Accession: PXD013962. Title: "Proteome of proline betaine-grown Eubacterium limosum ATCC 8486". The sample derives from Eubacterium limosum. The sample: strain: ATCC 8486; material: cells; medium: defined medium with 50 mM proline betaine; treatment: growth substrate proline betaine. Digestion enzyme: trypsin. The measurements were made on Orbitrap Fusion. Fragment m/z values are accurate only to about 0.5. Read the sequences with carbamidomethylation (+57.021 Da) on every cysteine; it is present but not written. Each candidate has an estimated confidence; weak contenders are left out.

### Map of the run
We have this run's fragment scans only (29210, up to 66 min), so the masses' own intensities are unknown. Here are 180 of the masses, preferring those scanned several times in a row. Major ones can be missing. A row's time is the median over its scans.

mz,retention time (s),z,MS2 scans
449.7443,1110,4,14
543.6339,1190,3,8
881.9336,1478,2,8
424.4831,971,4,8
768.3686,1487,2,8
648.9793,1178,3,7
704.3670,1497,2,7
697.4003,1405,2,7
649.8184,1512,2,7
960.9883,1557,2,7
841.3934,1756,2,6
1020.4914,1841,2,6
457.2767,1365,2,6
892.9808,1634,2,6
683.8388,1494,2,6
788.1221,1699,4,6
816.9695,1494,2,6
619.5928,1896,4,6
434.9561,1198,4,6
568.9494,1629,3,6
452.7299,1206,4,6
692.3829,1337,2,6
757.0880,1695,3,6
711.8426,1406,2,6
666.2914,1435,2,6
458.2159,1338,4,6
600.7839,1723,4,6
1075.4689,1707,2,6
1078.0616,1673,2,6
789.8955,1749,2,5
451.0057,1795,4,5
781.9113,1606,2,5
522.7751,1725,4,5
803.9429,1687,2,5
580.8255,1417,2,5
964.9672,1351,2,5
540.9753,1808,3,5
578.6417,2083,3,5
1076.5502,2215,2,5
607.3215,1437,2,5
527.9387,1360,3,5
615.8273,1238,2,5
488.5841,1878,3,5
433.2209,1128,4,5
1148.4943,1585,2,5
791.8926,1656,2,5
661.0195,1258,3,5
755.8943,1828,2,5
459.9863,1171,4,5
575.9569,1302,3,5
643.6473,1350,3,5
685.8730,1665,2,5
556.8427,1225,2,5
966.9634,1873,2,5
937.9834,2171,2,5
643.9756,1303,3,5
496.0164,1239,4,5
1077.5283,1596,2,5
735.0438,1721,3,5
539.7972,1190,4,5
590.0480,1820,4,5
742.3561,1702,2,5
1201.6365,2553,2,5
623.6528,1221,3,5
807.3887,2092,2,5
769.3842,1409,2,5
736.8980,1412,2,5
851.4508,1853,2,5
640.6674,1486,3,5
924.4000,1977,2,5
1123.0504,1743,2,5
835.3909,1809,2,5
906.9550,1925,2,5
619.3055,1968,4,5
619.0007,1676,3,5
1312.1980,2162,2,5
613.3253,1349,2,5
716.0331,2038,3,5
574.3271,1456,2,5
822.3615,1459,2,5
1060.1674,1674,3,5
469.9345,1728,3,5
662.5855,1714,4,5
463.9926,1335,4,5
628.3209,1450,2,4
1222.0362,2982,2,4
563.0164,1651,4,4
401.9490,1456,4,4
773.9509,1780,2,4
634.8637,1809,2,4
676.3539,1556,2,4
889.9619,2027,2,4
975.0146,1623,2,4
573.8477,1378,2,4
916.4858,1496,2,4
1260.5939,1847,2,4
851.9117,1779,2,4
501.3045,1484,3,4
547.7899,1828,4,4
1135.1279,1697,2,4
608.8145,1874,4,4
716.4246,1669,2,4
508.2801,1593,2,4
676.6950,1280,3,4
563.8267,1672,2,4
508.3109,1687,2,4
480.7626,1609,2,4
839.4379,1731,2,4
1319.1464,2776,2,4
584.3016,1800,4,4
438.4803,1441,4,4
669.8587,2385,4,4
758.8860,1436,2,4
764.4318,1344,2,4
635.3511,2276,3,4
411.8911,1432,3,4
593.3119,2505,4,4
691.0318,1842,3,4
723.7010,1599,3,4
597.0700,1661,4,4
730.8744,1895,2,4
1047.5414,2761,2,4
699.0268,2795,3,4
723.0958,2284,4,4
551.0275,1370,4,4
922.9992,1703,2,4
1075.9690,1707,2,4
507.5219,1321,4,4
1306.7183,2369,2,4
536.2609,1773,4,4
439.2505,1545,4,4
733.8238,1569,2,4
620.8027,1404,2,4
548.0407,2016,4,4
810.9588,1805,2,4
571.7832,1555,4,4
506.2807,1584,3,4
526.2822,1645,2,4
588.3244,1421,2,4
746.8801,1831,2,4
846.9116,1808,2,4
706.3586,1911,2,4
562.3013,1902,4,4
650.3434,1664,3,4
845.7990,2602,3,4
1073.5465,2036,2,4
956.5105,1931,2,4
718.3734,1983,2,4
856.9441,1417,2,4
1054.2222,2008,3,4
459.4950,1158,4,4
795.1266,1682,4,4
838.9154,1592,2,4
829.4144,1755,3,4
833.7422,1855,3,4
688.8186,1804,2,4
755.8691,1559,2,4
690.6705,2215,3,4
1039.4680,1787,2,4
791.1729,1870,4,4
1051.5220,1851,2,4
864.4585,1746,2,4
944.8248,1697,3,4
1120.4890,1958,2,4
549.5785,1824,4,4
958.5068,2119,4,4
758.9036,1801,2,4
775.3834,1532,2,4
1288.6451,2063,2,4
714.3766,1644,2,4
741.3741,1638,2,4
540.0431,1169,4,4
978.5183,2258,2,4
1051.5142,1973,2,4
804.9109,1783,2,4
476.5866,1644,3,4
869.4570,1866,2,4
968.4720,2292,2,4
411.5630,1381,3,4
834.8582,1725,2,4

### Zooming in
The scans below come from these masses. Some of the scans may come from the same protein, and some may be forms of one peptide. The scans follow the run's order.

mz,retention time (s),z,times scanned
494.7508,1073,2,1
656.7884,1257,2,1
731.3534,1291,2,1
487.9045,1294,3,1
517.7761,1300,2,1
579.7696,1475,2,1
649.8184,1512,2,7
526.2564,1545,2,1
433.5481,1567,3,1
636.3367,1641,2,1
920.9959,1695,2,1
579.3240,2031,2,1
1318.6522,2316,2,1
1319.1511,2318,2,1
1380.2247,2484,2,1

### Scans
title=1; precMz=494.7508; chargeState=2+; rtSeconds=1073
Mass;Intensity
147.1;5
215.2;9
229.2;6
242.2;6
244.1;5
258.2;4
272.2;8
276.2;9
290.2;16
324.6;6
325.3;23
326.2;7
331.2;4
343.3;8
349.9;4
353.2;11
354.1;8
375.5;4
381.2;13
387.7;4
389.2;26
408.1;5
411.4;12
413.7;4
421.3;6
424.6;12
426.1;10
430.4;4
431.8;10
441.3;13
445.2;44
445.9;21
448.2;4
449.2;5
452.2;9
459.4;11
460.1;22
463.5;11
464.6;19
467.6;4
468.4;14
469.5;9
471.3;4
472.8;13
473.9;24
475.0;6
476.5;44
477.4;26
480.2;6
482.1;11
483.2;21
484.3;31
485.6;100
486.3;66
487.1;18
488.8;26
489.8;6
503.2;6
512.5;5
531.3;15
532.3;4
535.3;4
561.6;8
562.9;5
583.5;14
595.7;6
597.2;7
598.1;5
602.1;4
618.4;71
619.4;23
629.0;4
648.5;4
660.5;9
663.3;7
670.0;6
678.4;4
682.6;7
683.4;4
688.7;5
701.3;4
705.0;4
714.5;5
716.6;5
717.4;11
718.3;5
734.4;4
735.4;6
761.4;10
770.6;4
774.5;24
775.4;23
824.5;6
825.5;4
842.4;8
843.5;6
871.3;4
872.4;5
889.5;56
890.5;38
Assignments: 147.1 is y1; 276.2 is y2; 375.5 is y3; 618.4 is y5; 717.4 is y6; 774.5 is y7; 889.5 is y8; 445.2 is y8^2; 215.2 is b2; 272.2 is b3; 842.4 is b8; 258.2 is y2-H2O; 353.2 is b4-H2O; 597.2 is b6-NH3; 824.5 is b8-H2O; 485.6 is precursor-H2O^2; 619.4 is y5 13C; 718.3 is y6 13C; 890.5 is y8 13C
Call: VN[+0.9840]GVDQVEK
Match probability: 99%
Lower-ranked matches: -

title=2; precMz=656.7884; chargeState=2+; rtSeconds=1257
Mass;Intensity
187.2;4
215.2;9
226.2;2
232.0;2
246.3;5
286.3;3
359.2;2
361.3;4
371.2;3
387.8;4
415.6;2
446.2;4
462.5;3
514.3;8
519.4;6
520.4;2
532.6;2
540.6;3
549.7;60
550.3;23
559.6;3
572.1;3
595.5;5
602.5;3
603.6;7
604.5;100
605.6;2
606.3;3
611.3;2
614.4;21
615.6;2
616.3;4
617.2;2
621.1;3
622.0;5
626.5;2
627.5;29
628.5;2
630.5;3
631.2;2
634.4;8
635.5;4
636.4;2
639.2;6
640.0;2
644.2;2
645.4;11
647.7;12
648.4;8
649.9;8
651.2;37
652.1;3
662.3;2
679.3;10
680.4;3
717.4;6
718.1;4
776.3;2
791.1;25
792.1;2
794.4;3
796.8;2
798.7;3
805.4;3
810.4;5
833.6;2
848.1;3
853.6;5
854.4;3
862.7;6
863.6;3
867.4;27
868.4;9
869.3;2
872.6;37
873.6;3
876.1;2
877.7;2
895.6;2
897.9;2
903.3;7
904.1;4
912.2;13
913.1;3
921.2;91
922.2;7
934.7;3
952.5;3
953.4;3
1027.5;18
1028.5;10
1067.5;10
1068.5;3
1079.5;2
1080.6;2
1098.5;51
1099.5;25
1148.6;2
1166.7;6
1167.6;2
Assignments: 246.3 is y2; 361.3 is y3; 462.5 is y4; 519.4 is y5; 679.3 is y6; 810.4 is y7; 867.4 is y8; 1027.5 is y9; 514.3 is y9^2; 1098.5 is y10; 549.7 is y10^2; 215.2 is b2; 286.3 is b3; 634.4 is b6; 794.4 is b7; 952.5 is b9; 1067.5 is b10; 1166.7 is b11; 616.3 is b6-H2O; 776.3 is b7-H2O; 1148.6 is b11-H2O; 187.2 is a2; 647.7 is precursor-H2O^2; 520.4 is y5 13C; 617.2 is b6-H2O 13C; 635.5 is b6 13C; 680.4 is y6 13C; 868.4 is y8 13C; 1028.5 is y9 13C; 1068.5 is b10 13C; 1099.5 is y10 13C; 1167.6 is b11 13C
Call: TIACGMCGTDVK
Match probability: 99%
Lower-ranked matches: -

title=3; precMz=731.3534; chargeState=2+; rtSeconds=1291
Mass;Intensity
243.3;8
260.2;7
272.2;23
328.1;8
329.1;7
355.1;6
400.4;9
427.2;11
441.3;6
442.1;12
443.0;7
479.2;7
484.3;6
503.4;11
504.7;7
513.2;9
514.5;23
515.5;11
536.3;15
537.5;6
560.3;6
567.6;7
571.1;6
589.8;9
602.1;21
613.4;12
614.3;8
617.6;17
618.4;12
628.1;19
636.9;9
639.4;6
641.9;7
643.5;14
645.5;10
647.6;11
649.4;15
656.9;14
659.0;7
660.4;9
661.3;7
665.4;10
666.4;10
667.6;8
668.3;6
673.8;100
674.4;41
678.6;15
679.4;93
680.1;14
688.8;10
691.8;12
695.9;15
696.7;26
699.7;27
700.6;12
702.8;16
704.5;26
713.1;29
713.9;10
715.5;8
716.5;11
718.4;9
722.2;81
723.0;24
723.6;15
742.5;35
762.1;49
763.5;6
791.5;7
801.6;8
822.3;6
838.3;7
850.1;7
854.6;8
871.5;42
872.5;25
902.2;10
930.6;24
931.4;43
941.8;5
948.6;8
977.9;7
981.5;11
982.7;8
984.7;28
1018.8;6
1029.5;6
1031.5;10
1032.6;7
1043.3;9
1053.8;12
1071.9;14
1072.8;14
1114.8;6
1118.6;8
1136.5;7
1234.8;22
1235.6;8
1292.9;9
Assignments: 272.2 is y2; 400.4 is y3; 514.5 is y4; 613.4 is y5; 742.5 is y6; 871.5 is y7; 984.7 is y8; 602.1 is y10^2; 645.5 is y11^2; 673.8 is y12^2; 260.2 is b3; 948.6 is b9; 854.6 is y7-NH3; 722.2 is precursor-H2O^2; 872.5 is y7 13C
Call: DGSMSLEEVNKPR
Match probability: 99%
Lower-ranked matches: -

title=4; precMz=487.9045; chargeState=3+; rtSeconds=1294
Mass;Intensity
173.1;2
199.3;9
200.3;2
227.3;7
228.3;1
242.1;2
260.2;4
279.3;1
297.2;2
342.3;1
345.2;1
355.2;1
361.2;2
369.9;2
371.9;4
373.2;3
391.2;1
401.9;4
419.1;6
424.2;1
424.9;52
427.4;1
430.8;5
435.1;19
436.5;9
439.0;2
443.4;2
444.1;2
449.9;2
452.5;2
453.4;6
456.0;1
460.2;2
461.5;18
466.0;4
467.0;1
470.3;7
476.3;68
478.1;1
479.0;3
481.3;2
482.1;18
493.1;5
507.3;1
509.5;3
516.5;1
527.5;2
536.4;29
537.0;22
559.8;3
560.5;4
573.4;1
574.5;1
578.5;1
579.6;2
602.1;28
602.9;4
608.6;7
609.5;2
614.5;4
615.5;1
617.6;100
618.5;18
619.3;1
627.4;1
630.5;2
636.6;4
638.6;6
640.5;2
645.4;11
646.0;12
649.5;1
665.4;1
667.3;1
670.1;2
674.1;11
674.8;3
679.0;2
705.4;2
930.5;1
The same neutral mass as scan 3, in a different charge state and at about the same time. Shared peaks include that scan's b3, y10^2, y11^2 and y12^2.
Assignments: 371.9 is y6^2; 436.5 is y7^2; 493.1 is y8^2; 536.4 is y9^2; 602.1 is y10^2; 645.4 is y11^2; 674.1 is y12^2; 260.2 is b3; 373.2 is b4-H2O; 424.9 is b8^2 or y11-H2O^3; 482.1 is precursor-H2O^3
Call: DGSMSLEEVNKPR
Match probability: 99%
Lower-ranked matches: -

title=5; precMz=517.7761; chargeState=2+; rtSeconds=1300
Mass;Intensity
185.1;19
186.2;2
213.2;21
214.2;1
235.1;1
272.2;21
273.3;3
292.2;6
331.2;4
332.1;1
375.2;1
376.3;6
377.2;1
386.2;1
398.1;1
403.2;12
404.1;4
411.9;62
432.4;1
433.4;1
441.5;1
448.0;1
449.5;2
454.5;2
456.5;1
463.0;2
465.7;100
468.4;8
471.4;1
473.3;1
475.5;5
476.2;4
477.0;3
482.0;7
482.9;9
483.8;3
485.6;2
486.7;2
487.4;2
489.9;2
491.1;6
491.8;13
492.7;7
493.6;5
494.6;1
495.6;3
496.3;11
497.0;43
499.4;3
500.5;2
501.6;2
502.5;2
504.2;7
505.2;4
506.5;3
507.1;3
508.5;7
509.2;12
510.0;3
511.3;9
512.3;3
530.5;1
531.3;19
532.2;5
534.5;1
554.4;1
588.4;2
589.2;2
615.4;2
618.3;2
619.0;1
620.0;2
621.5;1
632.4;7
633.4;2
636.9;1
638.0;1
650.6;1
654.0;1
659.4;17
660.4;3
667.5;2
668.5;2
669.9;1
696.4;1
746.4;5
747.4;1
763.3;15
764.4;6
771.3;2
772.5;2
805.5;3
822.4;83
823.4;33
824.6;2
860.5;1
Assignments: 272.2 is y2; 403.2 is y3; 531.3 is y4; 659.4 is y5; 822.4 is y6; 411.9 is y6^2; 213.2 is b2; 376.3 is b3; 504.2 is b4; 632.4 is b5; 763.3 is b6; 746.4 is b6-NH3; 185.1 is a2; 377.2 is b3 13C; 404.1 is y3 13C; 532.2 is y4 13C; 633.4 is b5 13C; 660.4 is y5 13C; 747.4 is b6-NH3 13C; 764.4 is b6 13C; 823.4 is y6 13C
Call: VIYQQMPR
Match probability: 99%
Lower-ranked matches: -

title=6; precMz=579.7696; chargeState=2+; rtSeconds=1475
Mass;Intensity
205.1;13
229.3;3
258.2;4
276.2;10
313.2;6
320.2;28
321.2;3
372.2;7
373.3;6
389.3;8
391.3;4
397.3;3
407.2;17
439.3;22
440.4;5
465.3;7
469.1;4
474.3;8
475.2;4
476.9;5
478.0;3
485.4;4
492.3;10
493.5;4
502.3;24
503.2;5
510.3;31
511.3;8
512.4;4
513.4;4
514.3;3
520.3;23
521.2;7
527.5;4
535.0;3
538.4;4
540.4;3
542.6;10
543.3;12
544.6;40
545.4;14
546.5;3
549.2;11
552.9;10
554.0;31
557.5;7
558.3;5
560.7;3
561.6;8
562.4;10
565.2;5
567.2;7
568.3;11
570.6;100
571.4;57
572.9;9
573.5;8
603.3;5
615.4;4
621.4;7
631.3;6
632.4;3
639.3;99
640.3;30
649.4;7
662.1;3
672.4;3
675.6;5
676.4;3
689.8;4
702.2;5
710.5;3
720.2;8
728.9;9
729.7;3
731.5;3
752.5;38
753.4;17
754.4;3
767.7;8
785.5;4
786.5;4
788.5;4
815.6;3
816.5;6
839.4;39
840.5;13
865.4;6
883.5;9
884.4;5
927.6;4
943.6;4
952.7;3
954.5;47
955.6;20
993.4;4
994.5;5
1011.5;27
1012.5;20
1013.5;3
Assignments: 276.2 is y2; 439.3 is y3; 510.3 is y4; 639.3 is y5; 752.5 is y6; 839.4 is y7; 954.5 is y8; 1011.5 is y9; 205.1 is b2; 320.2 is b3; 407.2 is b4; 520.3 is b5; 649.4 is b6; 883.5 is b8; 1012.5 is b9; 258.2 is y2-H2O; 389.3 is b4-H2O; 502.3 is b5-H2O; 631.3 is b6-H2O; 702.2 is b7-H2O; 865.4 is b8-H2O; 492.3 is y4-H2O or a5; 570.6 is precursor-H2O^2; 440.4 is y3 13C; 503.2 is b5-H2O 13C; 511.3 is y4 13C; 521.2 is b5 13C; 632.4 is b6-H2O 13C; 640.3 is y5 13C; 753.4 is y6 13C; 840.5 is y7 13C; 884.4 is b8 13C; 955.6 is y8 13C; 1013.5 is b9 13C
Call: FGDSIEAYEK
Match probability: 99%
Lower-ranked matches: -

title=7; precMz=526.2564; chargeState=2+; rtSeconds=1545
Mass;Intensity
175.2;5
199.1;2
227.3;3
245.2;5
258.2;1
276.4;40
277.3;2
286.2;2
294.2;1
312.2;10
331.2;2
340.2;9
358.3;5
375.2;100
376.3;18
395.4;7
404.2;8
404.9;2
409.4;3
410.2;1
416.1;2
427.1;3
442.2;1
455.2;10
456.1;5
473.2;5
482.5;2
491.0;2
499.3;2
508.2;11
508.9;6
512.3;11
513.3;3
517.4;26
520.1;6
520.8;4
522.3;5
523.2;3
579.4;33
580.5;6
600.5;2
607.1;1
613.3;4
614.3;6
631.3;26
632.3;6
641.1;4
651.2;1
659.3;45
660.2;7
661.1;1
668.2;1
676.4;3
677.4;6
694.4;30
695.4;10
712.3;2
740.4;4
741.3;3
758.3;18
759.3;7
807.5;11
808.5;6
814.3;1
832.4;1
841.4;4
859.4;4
Assignments: 175.2 is y1; 375.2 is y3; 522.3 is y4; 807.5 is y7; 404.2 is y7^2; 245.2 is b2; 677.4 is b6; 512.3 is b5-H2O; 659.3 is b6-H2O; 859.4 is b8-H2O; 517.4 is precursor-H2O^2; 376.3 is y3 13C; 513.3 is b5-H2O 13C; 660.2 is b6-H2O 13C; 808.5 is y7 13C
Call: DEDGLFTVR
Match probability: 20%
Lower-ranked matches: DEDLGFTVR (10%)
Two adjacent residues could be the other way round.

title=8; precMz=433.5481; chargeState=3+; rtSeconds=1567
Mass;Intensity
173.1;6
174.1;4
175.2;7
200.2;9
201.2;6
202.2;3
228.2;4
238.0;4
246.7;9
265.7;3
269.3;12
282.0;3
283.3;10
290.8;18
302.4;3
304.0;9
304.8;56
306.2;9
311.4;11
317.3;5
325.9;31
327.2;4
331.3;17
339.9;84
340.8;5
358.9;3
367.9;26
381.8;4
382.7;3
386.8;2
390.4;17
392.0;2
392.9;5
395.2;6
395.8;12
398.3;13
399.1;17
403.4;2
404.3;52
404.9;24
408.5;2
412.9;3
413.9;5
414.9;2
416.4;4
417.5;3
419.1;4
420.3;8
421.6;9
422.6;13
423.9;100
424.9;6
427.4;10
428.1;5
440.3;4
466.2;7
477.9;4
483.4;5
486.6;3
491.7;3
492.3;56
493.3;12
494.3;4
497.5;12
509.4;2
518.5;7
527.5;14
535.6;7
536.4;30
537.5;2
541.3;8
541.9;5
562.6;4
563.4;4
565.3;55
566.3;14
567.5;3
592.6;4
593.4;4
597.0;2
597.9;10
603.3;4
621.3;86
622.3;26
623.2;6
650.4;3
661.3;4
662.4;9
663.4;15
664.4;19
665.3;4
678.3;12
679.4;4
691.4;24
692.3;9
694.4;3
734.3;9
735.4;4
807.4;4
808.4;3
Assignments: 175.2 is y1; 306.2 is y2; 492.3 is y3; 246.7 is y3^2; 621.3 is y4; 311.4 is y4^2; 734.3 is y5; 367.9 is y5^2; 466.2 is b4; 565.3 is b5; 283.3 is b5^2; 678.3 is b6; 339.9 is b6^2; 807.4 is b7; 404.3 is b7^2; 497.5 is b8^2; 493.3 is y3 13C; 566.3 is b5 13C; 622.3 is y4 13C; 679.4 is b6 13C; 735.4 is y5 13C
Call: AHEQVLEWMR
Match probability: 99%
Lower-ranked matches: -

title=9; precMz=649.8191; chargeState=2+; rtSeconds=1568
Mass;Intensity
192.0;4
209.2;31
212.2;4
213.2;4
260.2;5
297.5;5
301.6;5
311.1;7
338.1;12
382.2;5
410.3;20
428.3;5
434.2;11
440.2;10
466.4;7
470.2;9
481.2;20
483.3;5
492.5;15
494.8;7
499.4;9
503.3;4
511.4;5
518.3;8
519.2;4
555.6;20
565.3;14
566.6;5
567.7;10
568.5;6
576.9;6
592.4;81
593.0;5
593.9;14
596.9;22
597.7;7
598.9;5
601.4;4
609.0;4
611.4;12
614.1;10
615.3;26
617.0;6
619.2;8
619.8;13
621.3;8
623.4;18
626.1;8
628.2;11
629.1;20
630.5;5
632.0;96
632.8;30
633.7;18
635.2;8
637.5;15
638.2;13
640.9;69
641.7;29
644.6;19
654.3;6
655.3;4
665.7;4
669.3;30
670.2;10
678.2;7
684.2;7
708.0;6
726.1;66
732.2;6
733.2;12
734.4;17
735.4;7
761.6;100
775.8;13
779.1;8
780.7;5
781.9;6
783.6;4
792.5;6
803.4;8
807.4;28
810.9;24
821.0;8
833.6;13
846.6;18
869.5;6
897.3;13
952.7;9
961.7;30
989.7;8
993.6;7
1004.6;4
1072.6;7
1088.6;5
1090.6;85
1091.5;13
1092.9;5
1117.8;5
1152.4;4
Same neutral mass as scan 8, in a different charge state and at about the same time. Shared peaks include scan 8's b4, b5, b7, y3, y4 and y5.
Assignments: 492.5 is y3; 621.3 is y4; 734.4 is y5; 833.6 is y6; 961.7 is y7; 1090.6 is y8; 209.2 is b2; 338.1 is b3; 466.4 is b4; 565.3 is b5; 807.4 is b7; 993.6 is b8; 1072.6 is y8-H2O; 640.9 is precursor-H2O^2; 735.4 is y5 13C; 1091.5 is y8 13C
Call: AHEQVLEWMR
Match probability: 99%
Lower-ranked matches: -

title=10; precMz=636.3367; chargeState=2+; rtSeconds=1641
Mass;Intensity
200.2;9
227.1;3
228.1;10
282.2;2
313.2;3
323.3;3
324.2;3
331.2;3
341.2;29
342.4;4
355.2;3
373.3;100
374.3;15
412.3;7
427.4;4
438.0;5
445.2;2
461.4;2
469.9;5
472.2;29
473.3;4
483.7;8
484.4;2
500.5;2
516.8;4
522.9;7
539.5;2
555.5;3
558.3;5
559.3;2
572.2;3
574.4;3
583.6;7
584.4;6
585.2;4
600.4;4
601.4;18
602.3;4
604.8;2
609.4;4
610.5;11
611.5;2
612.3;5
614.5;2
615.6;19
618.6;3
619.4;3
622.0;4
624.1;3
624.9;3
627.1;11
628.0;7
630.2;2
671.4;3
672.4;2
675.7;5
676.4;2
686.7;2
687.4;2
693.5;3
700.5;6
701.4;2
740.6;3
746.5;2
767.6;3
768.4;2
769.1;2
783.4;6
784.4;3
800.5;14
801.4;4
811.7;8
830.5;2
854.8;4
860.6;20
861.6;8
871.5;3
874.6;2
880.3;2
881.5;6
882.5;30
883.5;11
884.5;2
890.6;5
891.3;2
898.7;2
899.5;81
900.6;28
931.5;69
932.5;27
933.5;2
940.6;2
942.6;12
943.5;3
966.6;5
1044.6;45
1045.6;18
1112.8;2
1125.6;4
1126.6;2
Assignments: 373.3 is y3; 472.2 is y4; 700.5 is y6; 860.6 is y7; 931.5 is y8; 1044.6 is y9; 228.1 is b2; 341.2 is b3; 412.3 is b4; 687.4 is b6; 800.5 is b7; 899.5 is b8; 1125.6 is b10; 355.2 is y3-H2O; 323.3 is b3-H2O; 324.2 is b3-NH3; 783.4 is b7-NH3; 881.5 is b8-H2O; 882.5 is b8-NH3; 200.2 is a2; 313.2 is a3; 374.3 is y3 13C; 473.3 is y4 13C; 701.4 is y6 13C; 784.4 is b7-NH3 13C; 801.4 is b7 13C; 861.6 is y7 13C; 883.5 is b8-NH3 13C; 900.6 is b8 13C; 932.5 is y8 13C; 1045.6 is y9 13C; 1126.6 is b10 13C
Call: NLIACDIVPEK
Match probability: 99%
Lower-ranked matches: -

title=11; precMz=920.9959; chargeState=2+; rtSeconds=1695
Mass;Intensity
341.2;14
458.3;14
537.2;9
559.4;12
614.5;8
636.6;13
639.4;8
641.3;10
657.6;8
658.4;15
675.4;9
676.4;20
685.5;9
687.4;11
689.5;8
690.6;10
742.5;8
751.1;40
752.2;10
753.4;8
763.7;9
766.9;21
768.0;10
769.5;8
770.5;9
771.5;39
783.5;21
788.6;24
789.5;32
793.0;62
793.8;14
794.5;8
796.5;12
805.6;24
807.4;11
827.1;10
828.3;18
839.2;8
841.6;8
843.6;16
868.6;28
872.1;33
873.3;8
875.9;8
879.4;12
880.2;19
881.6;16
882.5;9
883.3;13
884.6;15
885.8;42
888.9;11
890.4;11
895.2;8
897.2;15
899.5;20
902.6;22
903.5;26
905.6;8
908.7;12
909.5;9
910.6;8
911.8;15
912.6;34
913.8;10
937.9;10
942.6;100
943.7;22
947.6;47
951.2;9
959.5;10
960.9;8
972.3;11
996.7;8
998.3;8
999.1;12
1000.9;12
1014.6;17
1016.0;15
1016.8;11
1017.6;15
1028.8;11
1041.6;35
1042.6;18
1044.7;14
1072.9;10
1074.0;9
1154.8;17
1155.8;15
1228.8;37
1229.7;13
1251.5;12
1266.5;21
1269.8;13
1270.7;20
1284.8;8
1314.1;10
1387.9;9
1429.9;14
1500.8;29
Against scan 10, the neutral mass is about 569.32 Da heavier. Shared peaks include scan 10's b3, b6 and b8. Shifted by that mass: that scan's y3 to 942.6 (y8 here), y4 to 1041.6 (y9 here), y6 to 1269.8 (y11 here), y7 to 1429.9 (y12 here), y8 to 1500.8 (y13 here).
Assignments: 942.6 is y8; 1041.6 is y9; 1154.8 is y10; 1269.8 is y11; 1429.9 is y12; 1500.8 is y13; 751.1 is y13^2; 341.2 is b3; 687.4 is b6; 899.5 is b8; 996.7 is b9; 458.3 is y4-NH3; 783.5 is b7-NH3; 881.6 is b8-H2O; 839.2 is b15-H2O^2; 882.5 is b8-H2O 13C; 943.7 is y8 13C; 1042.6 is y9 13C; 1155.8 is y10 13C
Call: NLIACDIVPEKLEQAK
Match probability: 99%
Lower-ranked matches: -

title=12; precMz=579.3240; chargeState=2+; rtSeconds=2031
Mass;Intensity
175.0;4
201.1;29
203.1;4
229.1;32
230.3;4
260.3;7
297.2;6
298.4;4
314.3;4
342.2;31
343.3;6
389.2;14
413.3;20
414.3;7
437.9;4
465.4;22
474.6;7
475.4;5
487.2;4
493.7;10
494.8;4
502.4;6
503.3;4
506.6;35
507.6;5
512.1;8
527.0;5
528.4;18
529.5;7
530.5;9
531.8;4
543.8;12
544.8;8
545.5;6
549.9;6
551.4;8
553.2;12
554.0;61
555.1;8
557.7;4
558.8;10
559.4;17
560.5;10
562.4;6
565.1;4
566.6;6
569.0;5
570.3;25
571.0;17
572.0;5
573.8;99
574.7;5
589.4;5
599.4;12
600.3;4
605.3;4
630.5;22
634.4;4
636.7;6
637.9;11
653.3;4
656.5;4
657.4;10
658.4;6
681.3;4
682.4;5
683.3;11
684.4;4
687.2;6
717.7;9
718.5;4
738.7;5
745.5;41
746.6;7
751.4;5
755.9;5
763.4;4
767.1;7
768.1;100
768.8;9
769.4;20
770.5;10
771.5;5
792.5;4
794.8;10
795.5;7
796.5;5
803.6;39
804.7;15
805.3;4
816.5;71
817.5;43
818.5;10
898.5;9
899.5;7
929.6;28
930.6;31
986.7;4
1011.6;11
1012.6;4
Assignments: 260.3 is y2; 389.2 is y3; 502.4 is y4; 559.4 is y5; 630.5 is y6; 745.5 is y7; 816.5 is y8; 929.6 is y9; 465.4 is y9^2; 229.1 is b2; 342.2 is b3; 413.3 is b4; 528.4 is b5; 599.4 is b6; 656.5 is b7; 769.4 is b8; 898.5 is b9; 1011.6 is b10; 751.4 is b8-H2O; 201.1 is a2; 314.3 is a3; 570.3 is precursor-H2O^2; 414.3 is b4 13C; 529.5 is b5 13C; 600.3 is b6 13C; 746.6 is y7 13C; 770.5 is b8 13C; 817.5 is y8 13C; 899.5 is b9 13C; 1012.6 is b10 13C
Call: DLLADAGLELK
Match probability: 99%
Lower-ranked matches: -

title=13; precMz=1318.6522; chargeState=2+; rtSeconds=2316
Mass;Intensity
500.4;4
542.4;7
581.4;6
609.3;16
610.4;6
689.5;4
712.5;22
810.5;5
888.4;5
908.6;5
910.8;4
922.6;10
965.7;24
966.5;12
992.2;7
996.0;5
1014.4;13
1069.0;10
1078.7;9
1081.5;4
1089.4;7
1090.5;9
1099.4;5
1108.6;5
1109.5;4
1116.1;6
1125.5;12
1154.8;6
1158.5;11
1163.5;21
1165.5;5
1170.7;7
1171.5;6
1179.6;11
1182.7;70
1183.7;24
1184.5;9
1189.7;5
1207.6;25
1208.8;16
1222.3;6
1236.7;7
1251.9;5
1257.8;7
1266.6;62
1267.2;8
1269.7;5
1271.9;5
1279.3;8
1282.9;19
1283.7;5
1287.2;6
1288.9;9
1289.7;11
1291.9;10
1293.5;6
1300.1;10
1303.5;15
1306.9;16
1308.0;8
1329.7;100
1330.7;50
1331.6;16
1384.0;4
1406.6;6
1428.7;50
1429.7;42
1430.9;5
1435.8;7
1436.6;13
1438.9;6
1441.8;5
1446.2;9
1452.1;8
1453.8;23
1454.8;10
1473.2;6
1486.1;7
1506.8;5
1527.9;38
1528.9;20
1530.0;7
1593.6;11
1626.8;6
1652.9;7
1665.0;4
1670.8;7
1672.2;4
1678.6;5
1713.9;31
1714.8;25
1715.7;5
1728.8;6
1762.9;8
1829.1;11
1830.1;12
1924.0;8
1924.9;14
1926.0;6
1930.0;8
Assignments: 542.4 is y4; 712.5 is y6; 908.6 is y8; 965.7 is y9; 1125.5 is y10; 1182.7 is y11; 1329.7 is y12; 1428.7 is y13; 1527.9 is y14; 1626.8 is y15; 1713.9 is y16; 1829.1 is y17; 1930.0 is y18; 1014.4 is y19^2; 1163.5 is y22^2; 1236.7 is y23^2; 609.3 is b5; 922.6 is b8; 1207.6 is b11; 1306.9 is b12; 1453.8 is b13; 1670.8 is b15; 1924.0 is b18; 689.5 is b6-NH3; 1090.5 is b10-H2O; 1189.7 is b11-H2O; 1289.7 is b12-NH3; 1435.8 is b13-H2O; 1436.6 is b13-NH3; 1652.9 is b15-H2O; 581.4 is a5; 1179.6 is a11; 610.4 is b5 13C; 966.5 is y9 13C; 1183.7 is y11 13C; 1208.8 is b11 13C; 1308.0 is b12 13C; 1330.7 is y12 13C; 1429.7 is y13 13C; 1454.8 is b13 13C; 1528.9 is y14 13C; 1714.8 is y16 13C; 1830.1 is y17 13C
Call: YFGIQPTDSVVVFGCGPVGLTYMK isolated at M+1
Match probability: 99%
Lower-ranked matches: -

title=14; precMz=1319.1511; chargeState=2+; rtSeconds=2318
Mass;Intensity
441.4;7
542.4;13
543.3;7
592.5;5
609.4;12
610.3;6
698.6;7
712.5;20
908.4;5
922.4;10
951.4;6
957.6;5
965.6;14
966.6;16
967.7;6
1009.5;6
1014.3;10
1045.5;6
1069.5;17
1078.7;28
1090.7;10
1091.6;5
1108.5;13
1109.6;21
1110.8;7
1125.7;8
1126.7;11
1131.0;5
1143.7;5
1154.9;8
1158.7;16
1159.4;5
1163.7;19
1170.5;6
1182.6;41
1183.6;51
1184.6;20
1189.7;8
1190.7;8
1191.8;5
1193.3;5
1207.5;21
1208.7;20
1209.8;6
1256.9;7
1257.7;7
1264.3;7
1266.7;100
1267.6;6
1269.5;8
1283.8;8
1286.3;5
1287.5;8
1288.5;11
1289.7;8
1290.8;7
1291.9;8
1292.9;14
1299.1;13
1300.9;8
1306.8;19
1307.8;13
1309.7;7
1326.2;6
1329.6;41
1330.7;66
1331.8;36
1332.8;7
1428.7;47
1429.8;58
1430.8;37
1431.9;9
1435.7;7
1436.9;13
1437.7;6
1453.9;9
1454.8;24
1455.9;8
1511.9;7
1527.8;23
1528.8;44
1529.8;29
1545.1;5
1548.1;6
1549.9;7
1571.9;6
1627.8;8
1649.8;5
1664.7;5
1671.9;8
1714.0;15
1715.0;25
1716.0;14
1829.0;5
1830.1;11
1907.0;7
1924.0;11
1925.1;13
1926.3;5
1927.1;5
Assignments: 441.4 is y3; 542.4 is y4; 712.5 is y6; 908.4 is y8; 965.6 is y9; 1182.6 is y11; 1329.6 is y12; 1428.7 is y13; 1527.8 is y14; 1714.0 is y16; 1829.0 is y17; 1014.3 is y19^2; 609.4 is b5; 922.4 is b8; 1009.5 is b9; 1108.5 is b10; 1207.5 is b11; 1306.8 is b12; 1453.9 is b13; 1924.0 is b18; 1090.7 is b10-H2O; 1189.7 is b11-H2O; 1190.7 is b11-NH3; 1435.7 is b13-H2O; 1907.0 is b18-NH3; 1125.7 is y10 or y21-H2O^2; 610.3 is b5 13C; 1191.8 is b11-NH3 13C; 1307.8 is b12 13C; 1925.1 is b18 13C
Call: YFGIQPTDSVVVFGCGPVGLTYMK isolated at M+2
Match probability: 85%
Lower-ranked matches: YFGIQ[+0.9840]PTDSVVVFGCGPVGLTYMK isolated at M+1 (15%)
The extra dalton could be deamidation or an isotope peak.

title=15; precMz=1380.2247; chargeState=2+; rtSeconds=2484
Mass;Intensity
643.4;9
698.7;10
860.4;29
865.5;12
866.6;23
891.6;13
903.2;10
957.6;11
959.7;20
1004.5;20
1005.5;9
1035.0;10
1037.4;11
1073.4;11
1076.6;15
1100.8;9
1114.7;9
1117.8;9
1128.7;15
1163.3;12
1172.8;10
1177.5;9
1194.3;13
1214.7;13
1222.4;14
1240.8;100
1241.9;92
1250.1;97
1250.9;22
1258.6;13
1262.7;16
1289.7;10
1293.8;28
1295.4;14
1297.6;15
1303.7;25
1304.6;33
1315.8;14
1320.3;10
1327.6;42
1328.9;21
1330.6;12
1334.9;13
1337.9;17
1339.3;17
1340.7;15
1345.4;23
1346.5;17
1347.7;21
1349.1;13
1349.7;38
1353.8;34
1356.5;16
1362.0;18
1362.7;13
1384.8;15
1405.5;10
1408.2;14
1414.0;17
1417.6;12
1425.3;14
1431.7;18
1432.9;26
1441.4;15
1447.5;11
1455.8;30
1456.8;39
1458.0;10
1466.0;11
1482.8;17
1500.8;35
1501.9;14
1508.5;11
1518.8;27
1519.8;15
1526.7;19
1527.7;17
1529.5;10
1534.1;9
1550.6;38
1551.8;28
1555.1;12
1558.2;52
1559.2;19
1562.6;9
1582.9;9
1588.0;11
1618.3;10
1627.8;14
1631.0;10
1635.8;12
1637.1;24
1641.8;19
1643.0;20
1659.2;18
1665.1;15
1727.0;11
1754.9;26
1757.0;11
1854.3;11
Assignments: 860.4 is y8; 959.7 is y9; 1240.8 is y12; 1327.6 is y13; 1384.8 is y14; 1455.8 is y15; 1526.7 is y16; 1641.8 is y17; 1754.9 is y18; 1250.1 is y25^2; 643.4 is b6; 1004.5 is b9; 1303.7 is b12; 1431.7 is b14; 1518.8 is b15; 1214.7 is b11-H2O; 1500.8 is b15-H2O; 1005.5 is b9 13C; 1241.9 is y12 13C; 1501.9 is b15-H2O 13C; 1519.8 is b15 13C; 1527.7 is y16 13C; 1643.0 is y17 13C
Call: IFPEGVDFVLDAAGSPAIVNQGMGLIK isolated at M+1
Match probability: 90%
Lower-ranked matches: -

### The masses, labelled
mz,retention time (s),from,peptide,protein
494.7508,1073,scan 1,VN[+0.9840]GVDQVEK,FAD/NAD(P)-binding oxidoreductase (A0AAC9QYG2)
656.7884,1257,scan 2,TIACGMCGTDVK,Sorbitol dehydrogenase (A0AAC9W2J0)
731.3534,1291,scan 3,DGSMSLEEVNKPR,Sorbitol dehydrogenase (A0AAC9W2J0)
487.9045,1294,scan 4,DGSMSLEEVNKPR,Sorbitol dehydrogenase (A0AAC9W2J0)
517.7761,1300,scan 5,VIYQQMPR,Sorbitol dehydrogenase (A0AAC9W2J0)
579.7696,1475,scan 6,FGDSIEAYEK,Sorbitol dehydrogenase (A0AAC9W2J0)
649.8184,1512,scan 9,AHEQVLEWMR,Sorbitol dehydrogenase (A0AAC9W2J0)
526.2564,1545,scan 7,DEDGLFTVR (only a guess),"FAD/NAD(P)-binding oxidoreductase (A0AAC9QYG2), if the peptide is right"
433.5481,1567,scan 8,AHEQVLEWMR,Sorbitol dehydrogenase (A0AAC9W2J0)
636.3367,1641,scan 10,NLIACDIVPEK,Sorbitol dehydrogenase (A0AAC9W2J0)
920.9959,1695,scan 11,NLIACDIVPEKLEQAK,Sorbitol dehydrogenase (A0AAC9W2J0)
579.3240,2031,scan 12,DLLADAGLELK,FAD/NAD(P)-binding oxidoreductase (A0AAC9QYG2)
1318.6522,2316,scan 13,YFGIQPTDSVVVFGCGPVGLTYMK isolated at M+1,Sorbitol dehydrogenase (A0AAC9W2J0)
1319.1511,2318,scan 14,YFGIQPTDSVVVFGCGPVGLTYMK isolated at M+2,Sorbitol dehydrogenase (A0AAC9W2J0)
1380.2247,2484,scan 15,IFPEGVDFVLDAAGSPAIVNQGMGLIK isolated at M+1,Sorbitol dehydrogenase (A0AAC9W2J0)

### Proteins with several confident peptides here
- Scans 1 and 12: 2 peptides of FAD/NAD(P)-binding oxidoreductase (B2M23_20655, A0AAC9QYG2). These scans cover residues 111-119 and 357-367 of its 482 residues. Scan 7 may belong here too.
- Scans 2, 3, 4, 5, 6, 8, 9, 10, 11, 13, 14 and 15: 9 peptides of Sorbitol dehydrogenase (B2M23_05465, A0AAC9W2J0). These scans cover residues 9-21, 31-42, 157-180, 189-204, 226-252, 281-288, 295-304 and 320-329 of its 343 residues.